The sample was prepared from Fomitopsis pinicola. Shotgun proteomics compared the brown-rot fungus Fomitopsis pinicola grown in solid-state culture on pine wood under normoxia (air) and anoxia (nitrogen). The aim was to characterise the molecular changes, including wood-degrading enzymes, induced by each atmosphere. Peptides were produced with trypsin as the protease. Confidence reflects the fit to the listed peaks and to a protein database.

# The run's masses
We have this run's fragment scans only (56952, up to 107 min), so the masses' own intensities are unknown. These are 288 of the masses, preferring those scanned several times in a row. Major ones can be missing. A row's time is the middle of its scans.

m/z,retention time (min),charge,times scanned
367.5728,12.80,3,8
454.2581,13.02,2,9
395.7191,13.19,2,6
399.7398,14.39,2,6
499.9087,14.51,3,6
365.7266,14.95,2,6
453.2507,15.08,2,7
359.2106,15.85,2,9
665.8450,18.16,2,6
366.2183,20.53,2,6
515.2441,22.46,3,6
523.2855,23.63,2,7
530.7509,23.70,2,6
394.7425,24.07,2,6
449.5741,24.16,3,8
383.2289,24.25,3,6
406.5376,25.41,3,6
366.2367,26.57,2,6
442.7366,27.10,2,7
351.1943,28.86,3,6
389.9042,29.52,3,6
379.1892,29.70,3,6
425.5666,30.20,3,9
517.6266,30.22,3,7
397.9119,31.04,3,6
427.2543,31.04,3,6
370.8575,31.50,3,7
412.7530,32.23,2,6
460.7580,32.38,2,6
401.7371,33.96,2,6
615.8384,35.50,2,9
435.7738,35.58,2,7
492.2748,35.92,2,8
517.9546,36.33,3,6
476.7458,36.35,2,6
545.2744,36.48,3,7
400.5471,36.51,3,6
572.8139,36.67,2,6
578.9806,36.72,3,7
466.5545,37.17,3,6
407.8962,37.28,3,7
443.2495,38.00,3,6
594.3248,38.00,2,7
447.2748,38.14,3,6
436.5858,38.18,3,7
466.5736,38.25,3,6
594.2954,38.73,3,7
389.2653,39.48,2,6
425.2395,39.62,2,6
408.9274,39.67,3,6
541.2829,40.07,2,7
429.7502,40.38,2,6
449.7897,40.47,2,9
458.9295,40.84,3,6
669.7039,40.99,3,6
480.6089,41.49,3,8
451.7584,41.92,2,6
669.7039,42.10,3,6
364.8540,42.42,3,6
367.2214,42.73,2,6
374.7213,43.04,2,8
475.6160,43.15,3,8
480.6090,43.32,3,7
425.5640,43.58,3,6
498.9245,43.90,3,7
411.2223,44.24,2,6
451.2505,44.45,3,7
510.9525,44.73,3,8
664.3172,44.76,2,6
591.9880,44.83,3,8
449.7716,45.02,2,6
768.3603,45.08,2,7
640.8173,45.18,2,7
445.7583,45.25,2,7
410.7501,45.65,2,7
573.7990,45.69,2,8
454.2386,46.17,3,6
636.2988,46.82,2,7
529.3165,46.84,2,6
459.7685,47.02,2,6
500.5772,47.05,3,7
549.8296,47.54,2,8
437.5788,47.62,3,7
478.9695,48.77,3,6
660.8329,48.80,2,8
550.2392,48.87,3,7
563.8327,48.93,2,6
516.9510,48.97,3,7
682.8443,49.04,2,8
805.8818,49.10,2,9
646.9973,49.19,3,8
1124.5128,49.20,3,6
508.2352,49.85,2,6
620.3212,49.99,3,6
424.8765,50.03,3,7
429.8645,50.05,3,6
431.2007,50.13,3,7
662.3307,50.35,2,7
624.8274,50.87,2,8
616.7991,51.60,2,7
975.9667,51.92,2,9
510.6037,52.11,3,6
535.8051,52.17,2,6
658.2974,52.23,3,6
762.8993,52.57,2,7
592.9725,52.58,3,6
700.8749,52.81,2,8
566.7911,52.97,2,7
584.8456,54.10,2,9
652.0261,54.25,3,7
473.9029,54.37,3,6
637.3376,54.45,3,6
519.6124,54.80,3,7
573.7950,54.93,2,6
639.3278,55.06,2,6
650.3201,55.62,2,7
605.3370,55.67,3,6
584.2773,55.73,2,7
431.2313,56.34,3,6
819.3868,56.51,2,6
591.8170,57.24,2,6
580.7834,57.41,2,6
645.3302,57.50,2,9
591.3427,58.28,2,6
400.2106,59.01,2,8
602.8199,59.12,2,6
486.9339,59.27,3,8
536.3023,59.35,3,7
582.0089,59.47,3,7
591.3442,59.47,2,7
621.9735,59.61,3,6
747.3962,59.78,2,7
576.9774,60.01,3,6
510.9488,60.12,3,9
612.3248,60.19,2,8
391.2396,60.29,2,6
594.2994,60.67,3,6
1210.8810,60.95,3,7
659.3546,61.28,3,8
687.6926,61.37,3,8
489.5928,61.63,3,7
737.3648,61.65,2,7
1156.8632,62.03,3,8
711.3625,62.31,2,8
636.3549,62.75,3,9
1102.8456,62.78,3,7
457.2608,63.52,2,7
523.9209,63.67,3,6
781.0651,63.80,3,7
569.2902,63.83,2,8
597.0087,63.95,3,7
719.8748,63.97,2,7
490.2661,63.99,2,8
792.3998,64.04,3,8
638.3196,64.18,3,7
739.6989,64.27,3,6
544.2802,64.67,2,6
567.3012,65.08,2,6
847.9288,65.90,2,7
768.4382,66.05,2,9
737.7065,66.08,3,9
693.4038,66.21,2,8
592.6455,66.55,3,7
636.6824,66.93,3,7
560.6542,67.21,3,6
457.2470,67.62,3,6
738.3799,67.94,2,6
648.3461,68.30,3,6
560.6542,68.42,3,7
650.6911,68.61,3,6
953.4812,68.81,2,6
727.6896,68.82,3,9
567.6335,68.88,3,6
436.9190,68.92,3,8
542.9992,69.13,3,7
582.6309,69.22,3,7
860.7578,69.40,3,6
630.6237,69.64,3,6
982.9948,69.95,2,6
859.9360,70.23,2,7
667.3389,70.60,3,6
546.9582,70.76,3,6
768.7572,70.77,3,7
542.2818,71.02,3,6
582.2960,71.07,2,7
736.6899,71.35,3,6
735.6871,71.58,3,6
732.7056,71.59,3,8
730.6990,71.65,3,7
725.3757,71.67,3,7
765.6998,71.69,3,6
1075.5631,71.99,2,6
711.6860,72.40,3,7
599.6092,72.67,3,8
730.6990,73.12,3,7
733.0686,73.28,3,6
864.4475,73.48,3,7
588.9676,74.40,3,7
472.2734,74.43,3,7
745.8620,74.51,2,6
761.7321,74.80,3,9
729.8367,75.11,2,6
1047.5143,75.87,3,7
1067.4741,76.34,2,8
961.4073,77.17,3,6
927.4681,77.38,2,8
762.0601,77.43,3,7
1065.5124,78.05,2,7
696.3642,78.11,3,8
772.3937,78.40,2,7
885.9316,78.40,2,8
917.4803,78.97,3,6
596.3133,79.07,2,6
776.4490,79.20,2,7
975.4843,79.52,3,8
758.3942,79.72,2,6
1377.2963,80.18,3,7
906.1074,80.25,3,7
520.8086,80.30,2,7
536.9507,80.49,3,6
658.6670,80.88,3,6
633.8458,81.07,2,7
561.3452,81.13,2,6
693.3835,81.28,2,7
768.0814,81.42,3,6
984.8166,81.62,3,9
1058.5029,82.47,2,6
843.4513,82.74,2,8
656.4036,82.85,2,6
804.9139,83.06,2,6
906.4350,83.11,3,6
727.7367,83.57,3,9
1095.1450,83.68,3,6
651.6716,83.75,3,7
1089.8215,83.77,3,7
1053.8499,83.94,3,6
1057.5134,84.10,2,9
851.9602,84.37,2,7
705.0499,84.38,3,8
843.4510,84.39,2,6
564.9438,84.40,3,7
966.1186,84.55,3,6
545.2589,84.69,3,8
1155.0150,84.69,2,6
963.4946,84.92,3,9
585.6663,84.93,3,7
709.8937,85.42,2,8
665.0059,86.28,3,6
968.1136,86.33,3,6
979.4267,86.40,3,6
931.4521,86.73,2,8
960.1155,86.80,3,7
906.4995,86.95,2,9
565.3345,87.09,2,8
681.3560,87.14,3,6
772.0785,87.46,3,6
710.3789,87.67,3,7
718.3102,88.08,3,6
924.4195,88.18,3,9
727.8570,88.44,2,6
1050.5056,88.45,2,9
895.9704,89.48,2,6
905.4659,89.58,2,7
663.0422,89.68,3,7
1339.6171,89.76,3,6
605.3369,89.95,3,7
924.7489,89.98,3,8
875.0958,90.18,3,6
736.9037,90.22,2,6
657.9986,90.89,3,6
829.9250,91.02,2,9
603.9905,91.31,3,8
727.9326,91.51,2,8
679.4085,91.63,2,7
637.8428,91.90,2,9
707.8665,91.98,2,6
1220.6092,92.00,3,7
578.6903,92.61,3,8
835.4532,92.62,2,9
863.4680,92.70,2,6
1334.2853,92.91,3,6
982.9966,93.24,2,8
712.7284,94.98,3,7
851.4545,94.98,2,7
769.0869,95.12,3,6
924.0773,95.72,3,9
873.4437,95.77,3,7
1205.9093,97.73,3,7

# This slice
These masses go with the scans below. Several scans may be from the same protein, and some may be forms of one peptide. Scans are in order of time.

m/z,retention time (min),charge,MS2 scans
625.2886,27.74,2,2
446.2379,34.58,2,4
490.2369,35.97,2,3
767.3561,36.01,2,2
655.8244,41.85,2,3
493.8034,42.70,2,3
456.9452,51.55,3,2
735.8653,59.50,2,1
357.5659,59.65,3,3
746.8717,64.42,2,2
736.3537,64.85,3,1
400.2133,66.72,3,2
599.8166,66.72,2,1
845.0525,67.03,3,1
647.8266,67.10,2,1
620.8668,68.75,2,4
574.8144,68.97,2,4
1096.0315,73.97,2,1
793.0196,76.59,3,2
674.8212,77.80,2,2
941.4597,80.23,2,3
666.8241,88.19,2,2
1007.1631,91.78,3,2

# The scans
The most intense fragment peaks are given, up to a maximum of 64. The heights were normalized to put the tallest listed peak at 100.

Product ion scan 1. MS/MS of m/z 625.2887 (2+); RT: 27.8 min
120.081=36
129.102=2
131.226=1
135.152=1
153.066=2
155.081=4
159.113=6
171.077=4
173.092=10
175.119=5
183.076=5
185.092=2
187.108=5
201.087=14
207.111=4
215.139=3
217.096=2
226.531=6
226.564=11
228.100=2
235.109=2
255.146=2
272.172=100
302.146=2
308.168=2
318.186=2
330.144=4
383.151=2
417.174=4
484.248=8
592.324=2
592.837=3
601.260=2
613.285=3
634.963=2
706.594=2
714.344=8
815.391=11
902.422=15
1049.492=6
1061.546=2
Putative peptide: EAFSTTEPDPR, 99%
Protein: Heme peroxidase (FOMPIDRAFT_1052690, S8DVE2, Fomitopsis schrenkii)
Labelled peaks: immonium F (120.081), a_2 (173.092), y_1 (175.119), b_2-H2O (183.076), b_2 (201.087), int(FS-CO) (207.111), int(FS-H2O) (217.096), int(FS) (235.109), y_2-NH3 (255.146), y_2 (272.172), b_3-H2O (330.144), b_4-H2O (417.174), y_4 (484.248), y_5 (613.285), y_6 (714.344), y_7 (815.391), y_8 (902.422), y_9 (1049.492)

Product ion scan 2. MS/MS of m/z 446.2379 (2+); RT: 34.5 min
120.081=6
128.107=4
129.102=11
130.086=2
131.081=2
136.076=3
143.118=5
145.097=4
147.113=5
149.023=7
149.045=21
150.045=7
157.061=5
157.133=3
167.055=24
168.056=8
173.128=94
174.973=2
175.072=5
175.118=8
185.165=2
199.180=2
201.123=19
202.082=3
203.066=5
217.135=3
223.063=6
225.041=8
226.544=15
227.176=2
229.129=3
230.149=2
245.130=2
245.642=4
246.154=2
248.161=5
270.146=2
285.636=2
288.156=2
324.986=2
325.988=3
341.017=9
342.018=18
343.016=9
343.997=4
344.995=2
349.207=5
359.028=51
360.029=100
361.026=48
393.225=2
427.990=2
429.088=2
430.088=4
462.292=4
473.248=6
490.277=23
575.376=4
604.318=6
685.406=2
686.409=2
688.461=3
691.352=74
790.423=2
Putative peptide: TVSNPFAR, 98%
Protein: Heme peroxidase (FOMPIDRAFT_1052690, S8DVE2, Fomitopsis schrenkii)
Labelled peaks: immonium F (120.081), a_2 (173.128), y_1 (175.118), b_2 (201.123), y_2-NH3 (229.129), y_4²⁺ (245.642), y_2 (246.154), b_3-H2O (270.146), b_3 (288.156), y_3 (393.225), y_4-NH3 (473.248), y_4 (490.277), y_5 (604.318), y_6 (691.352), y_7 (790.423)
Another precursor seems to contribute: SDLIITTK, charge 2, m/z 445.76; its peaks: y_1 (147.113), b_2 (203.066), y_2 (248.161), y_3 (349.207), y_4 (462.292), y_5 (575.376), y_6 (688.461)

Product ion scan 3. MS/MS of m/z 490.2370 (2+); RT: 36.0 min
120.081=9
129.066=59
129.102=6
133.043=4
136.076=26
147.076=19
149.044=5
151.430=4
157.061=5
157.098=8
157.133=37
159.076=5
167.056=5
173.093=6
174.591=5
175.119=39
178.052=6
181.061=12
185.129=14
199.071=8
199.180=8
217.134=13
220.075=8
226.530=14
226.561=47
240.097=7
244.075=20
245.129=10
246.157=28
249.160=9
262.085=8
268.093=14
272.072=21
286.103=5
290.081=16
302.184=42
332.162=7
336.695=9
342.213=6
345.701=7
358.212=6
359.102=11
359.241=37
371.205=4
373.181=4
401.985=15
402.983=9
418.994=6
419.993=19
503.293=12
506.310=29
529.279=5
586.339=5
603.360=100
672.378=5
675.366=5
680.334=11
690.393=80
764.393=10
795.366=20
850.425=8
Putative peptide: EC(cam)SPFLAR, 99%
Protein: Heme peroxidase (FOMPIDRAFT_1052690, S8DVE2, Fomitopsis schrenkii)
Labelled peaks: immonium F (120.081), immonium C(cam) (133.043), int(LA-CO) (157.133), y_1 (175.119), int(LA) (185.129), int(PF-CO) (217.134), int(PF) (245.129), y_2 (246.157), a_2 (262.085), b_2-H2O (272.072), b_2 (290.081), y_5²⁺ (302.184), int(SPF) (332.162), y_6-H2O²⁺ (336.695), y_3-NH3 (342.213), y_6²⁺ (345.701), int(PFL) (358.212), b_3-H2O (359.102), y_3 (359.241), y_4 (506.310), y_5-NH3 (586.339), y_5 (603.360), y_6-H2O (672.378), y_6 (690.393), y_7 (850.425)

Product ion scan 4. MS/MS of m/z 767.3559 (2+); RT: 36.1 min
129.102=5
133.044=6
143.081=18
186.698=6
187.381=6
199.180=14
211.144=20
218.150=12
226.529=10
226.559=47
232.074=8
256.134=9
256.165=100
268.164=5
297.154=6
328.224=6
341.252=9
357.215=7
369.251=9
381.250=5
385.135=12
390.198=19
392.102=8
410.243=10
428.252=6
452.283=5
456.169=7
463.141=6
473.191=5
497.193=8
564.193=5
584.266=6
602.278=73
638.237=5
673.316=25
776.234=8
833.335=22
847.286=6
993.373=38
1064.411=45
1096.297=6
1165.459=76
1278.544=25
Putative peptide: AALITAC(cam)C(cam)APDGDAK, 99%
Protein: Heme peroxidase (FOMPIDRAFT_1052690, S8DVE2, Fomitopsis schrenkii)
Labelled peaks: y_1-H2O (129.102), immonium C(cam) (133.044), b_2 (143.081), y_2 (218.150), int(AC(cam)) (232.074), b_3 (256.165), int(LIT) (328.224), a_4 (341.252), b_4 (369.251), int(PDGD) (385.135), y_4 (390.198), b_5-H2O (452.283), int(PDGDA) (456.169), int(AC(cam)C(cam)A) (463.141), y_9²⁺ (497.193), y_6-H2O (584.266), y_6 (602.278), y_7 (673.316), y_9 (993.373), y_10 (1064.411), y_11 (1165.459), y_12 (1278.544)

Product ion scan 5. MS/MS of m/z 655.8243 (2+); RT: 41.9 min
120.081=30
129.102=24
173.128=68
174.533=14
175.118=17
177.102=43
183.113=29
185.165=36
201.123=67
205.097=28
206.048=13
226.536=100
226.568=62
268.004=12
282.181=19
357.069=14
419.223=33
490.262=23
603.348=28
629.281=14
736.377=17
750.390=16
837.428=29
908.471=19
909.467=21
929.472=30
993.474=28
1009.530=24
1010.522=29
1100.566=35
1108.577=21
Putative peptide: GFINEM(ox)LAGSQK, 99%
Protein: Heme peroxidase (FOMPIDRAFT_1052690, S8DVE2, Fomitopsis schrenkii)
Labelled peaks: immonium F (120.081), y_1-H2O (129.102), a_2 (177.102), b_2 (205.097), y_4 (419.223), y_5 (490.262), y_6 (603.348), y_7 (750.390), y_9-CH4SO (929.472), y_9 (993.474)

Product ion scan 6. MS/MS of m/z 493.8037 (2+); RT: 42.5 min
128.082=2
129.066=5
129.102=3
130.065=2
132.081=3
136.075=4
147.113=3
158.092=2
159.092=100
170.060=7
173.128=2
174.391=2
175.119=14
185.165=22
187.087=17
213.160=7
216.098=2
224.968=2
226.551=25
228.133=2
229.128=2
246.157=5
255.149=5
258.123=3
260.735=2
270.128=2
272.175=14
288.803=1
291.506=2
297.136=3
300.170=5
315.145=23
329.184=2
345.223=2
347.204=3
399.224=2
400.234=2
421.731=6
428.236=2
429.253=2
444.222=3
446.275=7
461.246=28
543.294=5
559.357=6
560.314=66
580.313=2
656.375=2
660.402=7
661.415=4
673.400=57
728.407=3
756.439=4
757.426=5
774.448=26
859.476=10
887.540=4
Putative peptide: VLNTLTGIR, 99%
Protein: Heme peroxidase (FOMPIDRAFT_1052690, S8DVE2, Fomitopsis schrenkii)
Labelled peaks: y_1-NH3 (158.092), y_1 (175.119), a_2 (185.165), b_2 (213.160), y_3 (345.223), y_4-NH3 (429.253), y_4 (446.275), y_5 (559.357), y_6 (660.402), y_7-H2O (756.439), y_7-NH3 (757.426), y_7 (774.448), y_8 (887.540)
Another precursor seems to contribute: GAWIVNTAR, charge 2, m/z 494.27; its peaks: b_2 (129.066), y_2 (246.157), b_3 (315.145), y_3 (347.204), y_4 (461.246), y_5 (560.314), y_6 (673.400), y_7 (859.476)

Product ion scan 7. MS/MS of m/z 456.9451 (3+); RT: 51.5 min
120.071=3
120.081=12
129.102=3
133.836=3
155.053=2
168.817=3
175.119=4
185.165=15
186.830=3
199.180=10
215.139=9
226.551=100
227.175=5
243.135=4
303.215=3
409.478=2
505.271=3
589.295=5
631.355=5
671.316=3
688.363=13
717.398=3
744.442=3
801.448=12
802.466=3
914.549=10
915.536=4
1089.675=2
Putative peptide: VIEILGIEQARK, 90%
Protein: Heme peroxidase (FOMPIDRAFT_1052690, S8DVE2, Fomitopsis schrenkii)
Labelled peaks: y_1-H2O (129.102), a_2 (185.165), y_2 (303.215), y_5 (631.355), y_6 (744.442), y_7 (801.448), y_8 (914.549)

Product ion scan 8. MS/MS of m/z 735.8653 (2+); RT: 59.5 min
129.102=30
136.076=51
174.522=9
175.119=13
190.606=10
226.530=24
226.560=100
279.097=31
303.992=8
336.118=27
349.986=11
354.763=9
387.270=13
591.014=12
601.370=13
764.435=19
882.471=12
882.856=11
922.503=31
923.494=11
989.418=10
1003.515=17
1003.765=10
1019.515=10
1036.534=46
Putative peptide: YDGVNGTYVDVIR, 99%
Protein: Heme peroxidase (FOMPIDRAFT_1052690, S8DVE2, Fomitopsis schrenkii)
Labelled peaks: immonium Y (136.076), y_1 (175.119), b_2 (279.097), b_3 (336.118), y_3 (387.270), y_5 (601.370), y_6 (764.435), y_8 (922.503), y_9-NH3 (1019.515), y_9 (1036.534)

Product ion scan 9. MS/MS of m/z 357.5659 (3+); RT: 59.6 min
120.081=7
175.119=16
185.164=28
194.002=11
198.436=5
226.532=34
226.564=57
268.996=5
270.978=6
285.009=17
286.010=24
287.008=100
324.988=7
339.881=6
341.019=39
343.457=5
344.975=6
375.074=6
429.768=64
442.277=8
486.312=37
Putative peptide: VIFRLPGIR, 50%; or VIFRLPGLR, 50%
These differ only by I and L, which have the same mass.
Protein: Heme peroxidase (FOMPIDRAFT_1052690, S8DVE2, Fomitopsis schrenkii)
Labelled peaks for the leading candidate: immonium F (120.081), y_1 (175.119), a_2 (185.164), y_7²⁺ (429.768), y_4 (442.277), y_8²⁺ (486.312)

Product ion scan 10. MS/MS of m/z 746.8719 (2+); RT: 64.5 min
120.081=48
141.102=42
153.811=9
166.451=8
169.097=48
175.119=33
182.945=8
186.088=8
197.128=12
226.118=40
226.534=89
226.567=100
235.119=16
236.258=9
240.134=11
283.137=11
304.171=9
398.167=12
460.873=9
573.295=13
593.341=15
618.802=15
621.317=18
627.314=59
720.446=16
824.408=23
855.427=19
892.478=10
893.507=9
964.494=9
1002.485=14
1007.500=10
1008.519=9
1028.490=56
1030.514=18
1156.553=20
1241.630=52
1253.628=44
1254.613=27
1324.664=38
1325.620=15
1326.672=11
Putative peptide: APAPQGFC(cam)AGFTLR, 99%
Protein: Heme peroxidase (FOMPIDRAFT_1052690, S8DVE2, Fomitopsis schrenkii)
Labelled peaks: immonium F (120.081), a_2 (141.102), b_2 (169.097), y_1 (175.119), int(QG) (186.088), int(PQ) (226.118), b_3 (240.134), int(PQG) (283.137), y_5 (593.341), y_11-NH3²⁺ (618.802), y_11²⁺ (627.314), y_7 (824.408), y_9 (1028.490), y_10 (1156.553), y_11 (1253.628), y_12 (1324.664)

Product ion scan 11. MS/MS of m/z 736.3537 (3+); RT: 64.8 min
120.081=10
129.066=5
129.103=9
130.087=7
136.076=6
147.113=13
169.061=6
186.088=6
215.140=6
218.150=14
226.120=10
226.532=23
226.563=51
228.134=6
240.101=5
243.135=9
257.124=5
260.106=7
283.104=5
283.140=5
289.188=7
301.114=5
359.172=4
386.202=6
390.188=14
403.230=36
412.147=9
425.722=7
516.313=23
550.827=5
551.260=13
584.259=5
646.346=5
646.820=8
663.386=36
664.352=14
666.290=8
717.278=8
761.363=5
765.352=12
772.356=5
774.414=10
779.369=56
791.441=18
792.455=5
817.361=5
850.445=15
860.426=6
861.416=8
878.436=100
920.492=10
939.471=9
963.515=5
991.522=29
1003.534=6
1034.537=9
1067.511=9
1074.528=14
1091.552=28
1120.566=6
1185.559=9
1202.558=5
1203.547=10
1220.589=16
Putative peptide: VC(cam)VQDDVVPQGAGFVDM(ox)QVK, 90%
Protein: Heme peroxidase (FOMPIDRAFT_1052690, S8DVE2, Fomitopsis schrenkii)
Labelled peaks: immonium F (120.081), y_1-H2O (129.103), y_1-NH3 (130.087), y_1 (147.113), b_2 (260.106), b_3 (359.172), b_5-H2O (584.259), y_12²⁺ (646.820), b_6 (717.278), y_8 (939.471), y_10 (1067.511)

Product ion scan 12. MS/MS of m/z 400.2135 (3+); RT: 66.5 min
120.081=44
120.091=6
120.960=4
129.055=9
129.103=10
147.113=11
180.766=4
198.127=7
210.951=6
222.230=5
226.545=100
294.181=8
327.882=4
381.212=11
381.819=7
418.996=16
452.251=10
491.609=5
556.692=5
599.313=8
Putative peptide: KGDWLFASFK, 99%
Protein: Heme peroxidase (FOMPIDRAFT_1052690, S8DVE2, Fomitopsis schrenkii)
Labelled peaks: immonium F (120.081), y_1-H2O (129.103), y_1 (147.113), y_2 (294.181), y_3 (381.212), y_4 (452.251), y_5 (599.313)

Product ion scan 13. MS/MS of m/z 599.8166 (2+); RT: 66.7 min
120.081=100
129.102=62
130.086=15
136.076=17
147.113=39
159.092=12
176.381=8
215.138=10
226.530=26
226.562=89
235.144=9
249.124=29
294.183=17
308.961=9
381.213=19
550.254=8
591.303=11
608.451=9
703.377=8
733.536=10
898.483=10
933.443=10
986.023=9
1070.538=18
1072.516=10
Same neutral mass as scan 12, in a different charge state and at about the same time. Shared peaks include scan 12's y_1, y_2 and y_3.
Putative peptide: KGDWLFASFK, 99%
Protein: Heme peroxidase (FOMPIDRAFT_1052690, S8DVE2, Fomitopsis schrenkii)
Labelled peaks: immonium F (120.081), y_1-H2O (129.102), y_1-NH3 (130.086), y_1 (147.113), immonium W (159.092), y_2 (294.183), y_3 (381.213), prec-NH3²⁺ (591.303), y_7 (898.483), y_9 (1070.538)

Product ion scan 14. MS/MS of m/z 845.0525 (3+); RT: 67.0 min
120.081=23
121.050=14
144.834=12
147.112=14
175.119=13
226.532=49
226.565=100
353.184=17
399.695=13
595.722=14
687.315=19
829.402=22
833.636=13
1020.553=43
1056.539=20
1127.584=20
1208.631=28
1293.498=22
Putative peptide: RQEDGTFNDDDLANLLHDSTEK, 90%
Protein: Heme peroxidase (FOMPIDRAFT_1052690, S8DVE2, Fomitopsis schrenkii)
Labelled peaks: immonium F (120.081), y_1 (147.112), b_6 (687.315), y_7 (829.402), y_9 (1056.539), y_10 (1127.584), b_11 (1293.498)

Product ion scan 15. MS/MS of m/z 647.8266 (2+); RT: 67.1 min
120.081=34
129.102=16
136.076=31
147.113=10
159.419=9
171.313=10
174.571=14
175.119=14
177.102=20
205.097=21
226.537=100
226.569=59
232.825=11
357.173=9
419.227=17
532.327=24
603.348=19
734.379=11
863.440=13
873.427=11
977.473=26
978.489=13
Compared with scan 5, this peptide measures about 16.00 Da lighter. Recurring here: scan 5's b_2, y_4 and y_6. Moved by the same mass: that scan's y_7 to 734.379, y_9 to 977.473.
Putative peptide: GFINEMLAGSQK, 99%
Protein: Heme peroxidase (FOMPIDRAFT_1052690, S8DVE2, Fomitopsis schrenkii)
Labelled peaks: immonium F (120.081), y_1-H2O (129.102), y_1 (147.113), a_2 (177.102), b_2 (205.097), y_4 (419.227), y_6 (603.348), y_7 (734.379), y_8 (863.440), y_9 (977.473)

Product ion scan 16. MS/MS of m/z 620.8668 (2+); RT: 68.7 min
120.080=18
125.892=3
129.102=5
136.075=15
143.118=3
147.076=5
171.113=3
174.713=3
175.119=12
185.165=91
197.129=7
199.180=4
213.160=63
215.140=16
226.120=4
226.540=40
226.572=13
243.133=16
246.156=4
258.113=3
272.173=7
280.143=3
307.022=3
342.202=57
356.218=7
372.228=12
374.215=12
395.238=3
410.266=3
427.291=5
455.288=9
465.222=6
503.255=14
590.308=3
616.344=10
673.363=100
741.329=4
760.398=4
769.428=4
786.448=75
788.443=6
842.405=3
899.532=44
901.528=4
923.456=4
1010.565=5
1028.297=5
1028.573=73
Relative to scan 7, this peptide measures about 128.09 Da lighter. Shifted by that mass: that scan's y_2 to 175.119 (y_1 here), y_5 to 503.255 (y_4 here), y_6 to 616.344 (y_5 here), y_7 to 673.363 (y_6 here), y_8 to 786.448 (y_7 here).
Putative peptide: VIEILGIEQAR, 99%
Protein: Heme peroxidase (FOMPIDRAFT_1052690, S8DVE2, Fomitopsis schrenkii)
Labelled peaks: int(LG-CO) (143.118), int(LG) (171.113), y_1 (175.119), a_2 (185.165), b_2 (213.160), int(IE-CO) (215.140), int(IE) (243.133), y_2 (246.156), b_3 (342.202), int(IEI) (356.218), y_3 (374.215), a_4 (427.291), b_4 (455.288), y_4 (503.255), y_5 (616.344), y_6 (673.363), y_7-NH3 (769.428), y_7 (786.448), y_8 (899.532), y_9-H2O (1010.565), y_9 (1028.573)

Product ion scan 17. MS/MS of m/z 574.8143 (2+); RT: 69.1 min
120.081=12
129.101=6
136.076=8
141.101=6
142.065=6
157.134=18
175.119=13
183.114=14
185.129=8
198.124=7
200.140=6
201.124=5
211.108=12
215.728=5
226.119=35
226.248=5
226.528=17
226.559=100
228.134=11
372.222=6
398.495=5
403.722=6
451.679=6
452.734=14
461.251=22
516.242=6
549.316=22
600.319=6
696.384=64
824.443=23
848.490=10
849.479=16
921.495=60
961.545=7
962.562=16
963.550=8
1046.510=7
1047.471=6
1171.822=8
Putative peptide: LNPQFGGLFR, 99%
Protein: Heme peroxidase (FOMPIDRAFT_1052690, S8DVE2, Fomitopsis schrenkii)
Labelled peaks: immonium F (120.081), y_1 (175.119), int(PQ-CO) (198.124), a_2 (200.140), b_2-NH3 (211.108), int(PQ) (226.119), b_2 (228.134), y_8-NH3²⁺ (452.734), y_8²⁺ (461.251), y_5 (549.316), b_5 (600.319), y_6 (696.384), y_7 (824.443), y_8 (921.495)

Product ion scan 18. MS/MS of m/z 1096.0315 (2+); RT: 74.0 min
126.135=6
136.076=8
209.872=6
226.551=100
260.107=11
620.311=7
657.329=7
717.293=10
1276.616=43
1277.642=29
Putative peptide: VC(cam)VQDDVVPQGAGFVDMQVK, 60%
Protein: Heme peroxidase (FOMPIDRAFT_1052690, S8DVE2, Fomitopsis schrenkii), if the peptide is right
Labelled peaks: b_2 (260.107), y_5 (620.311), b_6 (717.293), y_12 (1276.616)

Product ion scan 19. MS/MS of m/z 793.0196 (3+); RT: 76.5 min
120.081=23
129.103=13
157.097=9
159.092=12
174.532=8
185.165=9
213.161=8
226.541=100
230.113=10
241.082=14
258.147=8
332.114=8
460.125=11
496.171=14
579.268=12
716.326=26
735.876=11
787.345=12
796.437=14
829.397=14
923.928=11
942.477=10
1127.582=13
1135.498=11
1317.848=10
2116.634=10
Putative peptide: QEDGTFNDDDLANLLHDSTEK, 90%
Protein: Heme peroxidase (FOMPIDRAFT_1052690, S8DVE2, Fomitopsis schrenkii)
Labelled peaks: immonium F (120.081), y_1-H2O (129.103), a_2 (230.113), b_2-NH3 (241.082), y_2-H2O (258.147), y_5 (579.268), y_6 (716.326), prec-NH3³⁺ (787.345), y_7 (829.397), y_16²⁺ (923.928), y_8 (942.477), y_10 (1127.582)

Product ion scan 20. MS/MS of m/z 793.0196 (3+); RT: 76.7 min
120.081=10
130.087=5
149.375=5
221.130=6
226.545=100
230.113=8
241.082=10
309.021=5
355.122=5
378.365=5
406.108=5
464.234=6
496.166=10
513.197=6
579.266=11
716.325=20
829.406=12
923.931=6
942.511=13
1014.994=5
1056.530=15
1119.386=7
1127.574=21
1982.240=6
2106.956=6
Same precursor as scan 19 and at about the same time. Recurring here: scan 19's y_5, y_6, y_7, y_10 and y_16²⁺.
Putative peptide: QEDGTFNDDDLANLLHDSTEK, 90%
Protein: Heme peroxidase (FOMPIDRAFT_1052690, S8DVE2, Fomitopsis schrenkii)
Labelled peaks: immonium F (120.081), y_1-NH3 (130.087), a_2 (230.113), b_2-NH3 (241.082), y_4 (464.234), b_5-H2O (513.197), y_5 (579.266), y_6 (716.325), y_7 (829.406), y_16²⁺ (923.931), y_9 (1056.530), b_10-H2O (1119.386), y_10 (1127.574)

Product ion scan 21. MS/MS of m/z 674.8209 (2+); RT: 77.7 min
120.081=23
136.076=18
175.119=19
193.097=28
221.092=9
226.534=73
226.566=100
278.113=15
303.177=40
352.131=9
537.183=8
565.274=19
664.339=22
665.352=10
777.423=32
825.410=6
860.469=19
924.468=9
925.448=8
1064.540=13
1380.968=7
Putative peptide: GYGFM(ox)LVFDQR, 99%
Protein: Heme peroxidase (FOMPIDRAFT_1052690, S8DVE2, Fomitopsis schrenkii)
Labelled peaks: immonium F (120.081), immonium Y (136.076), y_1 (175.119), a_2 (193.097), b_2 (221.092), b_3 (278.113), y_2 (303.177), int(GFM(ox)) (352.131), y_4 (565.274), y_5 (664.339), y_6 (777.423), y_7 (924.468)

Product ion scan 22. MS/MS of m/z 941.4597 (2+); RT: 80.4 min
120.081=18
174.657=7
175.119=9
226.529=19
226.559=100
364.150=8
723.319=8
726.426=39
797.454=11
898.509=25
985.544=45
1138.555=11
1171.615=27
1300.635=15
Putative peptide: FASFEEWSTAPGIAAAAR, 90%
Protein: Heme peroxidase (FOMPIDRAFT_1052690, S8DVE2, Fomitopsis schrenkii)
Labelled peaks: immonium F (120.081), y_1 (175.119), int(SFE) (364.150), y_8 (726.426), y_9 (797.454), y_10 (898.509), y_11 (985.544), y_12 (1171.615)

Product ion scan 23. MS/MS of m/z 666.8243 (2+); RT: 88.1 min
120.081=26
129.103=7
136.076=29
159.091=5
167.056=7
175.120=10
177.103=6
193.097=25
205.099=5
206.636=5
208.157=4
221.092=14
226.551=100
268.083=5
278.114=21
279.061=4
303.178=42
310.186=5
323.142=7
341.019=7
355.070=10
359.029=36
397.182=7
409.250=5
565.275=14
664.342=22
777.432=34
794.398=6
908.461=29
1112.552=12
Relative to scan 21, this peptide measures about 15.99 Da lighter. The peaks in common include that scan's b_2, b_3, y_1, y_2, y_4, y_5 and y_6. Moved by the same mass: that scan's y_7 to 908.461.
Putative peptide: GYGFMLVFDQR, 99%
Protein: Heme peroxidase (FOMPIDRAFT_1052690, S8DVE2, Fomitopsis schrenkii)
Labelled peaks: immonium F (120.081), immonium Y (136.076), y_1 (175.120), int(GF-CO) (177.103), a_2 (193.097), int(GF) (205.099), b_2 (221.092), b_3 (278.114), y_2 (303.178), y_4 (565.275), y_5 (664.342), y_6 (777.432), y_7 (908.461), y_9 (1112.552)

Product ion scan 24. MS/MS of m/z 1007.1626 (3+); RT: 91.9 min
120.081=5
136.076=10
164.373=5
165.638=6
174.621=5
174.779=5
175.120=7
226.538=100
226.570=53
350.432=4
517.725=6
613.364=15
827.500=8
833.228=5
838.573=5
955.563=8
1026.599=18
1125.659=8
Putative peptide: SSYNLQGAGFHGC(cam)PGVDFVAQTLPELVR, 60%
Protein: Heme peroxidase (FOMPIDRAFT_1052690, S8DVE2, Fomitopsis schrenkii), if the peptide is right
Labelled peaks: immonium F (120.081), immonium Y (136.076), y_1 (175.120), y_5 (613.364), y_7 (827.500), y_8 (955.563), y_9 (1026.599), y_10 (1125.659)

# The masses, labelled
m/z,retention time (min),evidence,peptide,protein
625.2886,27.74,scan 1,EAFSTTEPDPR,Heme peroxidase (S8DVE2)
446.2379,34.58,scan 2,TVSNPFAR,Heme peroxidase (S8DVE2)
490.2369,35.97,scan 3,EC(cam)SPFLAR,Heme peroxidase (S8DVE2)
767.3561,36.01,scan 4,AALITAC(cam)C(cam)APDGDAK,Heme peroxidase (S8DVE2)
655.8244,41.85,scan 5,GFINEM(ox)LAGSQK,Heme peroxidase (S8DVE2)
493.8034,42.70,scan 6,VLNTLTGIR,Heme peroxidase (S8DVE2)
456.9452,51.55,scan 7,VIEILGIEQARK,Heme peroxidase (S8DVE2)
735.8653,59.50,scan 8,YDGVNGTYVDVIR,Heme peroxidase (S8DVE2)
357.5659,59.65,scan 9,VIFRLPGIR (I or L uncertain),Heme peroxidase (S8DVE2)
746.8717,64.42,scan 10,APAPQGFC(cam)AGFTLR,Heme peroxidase (S8DVE2)
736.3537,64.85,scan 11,VC(cam)VQDDVVPQGAGFVDM(ox)QVK,Heme peroxidase (S8DVE2)
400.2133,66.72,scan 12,KGDWLFASFK,Heme peroxidase (S8DVE2)
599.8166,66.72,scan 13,KGDWLFASFK,Heme peroxidase (S8DVE2)
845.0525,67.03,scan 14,RQEDGTFNDDDLANLLHDSTEK,Heme peroxidase (S8DVE2)
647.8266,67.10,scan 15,GFINEMLAGSQK,Heme peroxidase (S8DVE2)
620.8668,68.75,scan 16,VIEILGIEQAR,Heme peroxidase (S8DVE2)
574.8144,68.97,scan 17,LNPQFGGLFR,Heme peroxidase (S8DVE2)
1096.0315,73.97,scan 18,VC(cam)VQDDVVPQGAGFVDMQVK (uncertain),"Heme peroxidase (S8DVE2), if the peptide is right"
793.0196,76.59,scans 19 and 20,QEDGTFNDDDLANLLHDSTEK,Heme peroxidase (S8DVE2)
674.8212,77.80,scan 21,GYGFM(ox)LVFDQR,Heme peroxidase (S8DVE2)
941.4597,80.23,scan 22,FASFEEWSTAPGIAAAAR,Heme peroxidase (S8DVE2)
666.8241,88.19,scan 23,GYGFMLVFDQR,Heme peroxidase (S8DVE2)
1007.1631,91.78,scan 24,SSYNLQGAGFHGC(cam)PGVDFVAQTLPELVR (uncertain),"Heme peroxidase (S8DVE2), if the peptide is right"

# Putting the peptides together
- Scans 1, 2, 3, 4, 5, 6, 7, 8, 9, 10, 11, 12, 13, 14, 15, 16, 17, 19, 20, 21, 22 and 23: 18 peptides of Heme peroxidase (FOMPIDRAFT_1052690, S8DVE2, Fomitopsis schrenkii). These scans cover residues 439-449, 458-479, 495-506, 524-541, 679-687, 710-720, 763-775, 859-866, 873-892, 939-953, 968-1007, 1057-1065 and 1067-1080 of its 1111 residues. Scans 18 and 24 may belong here too.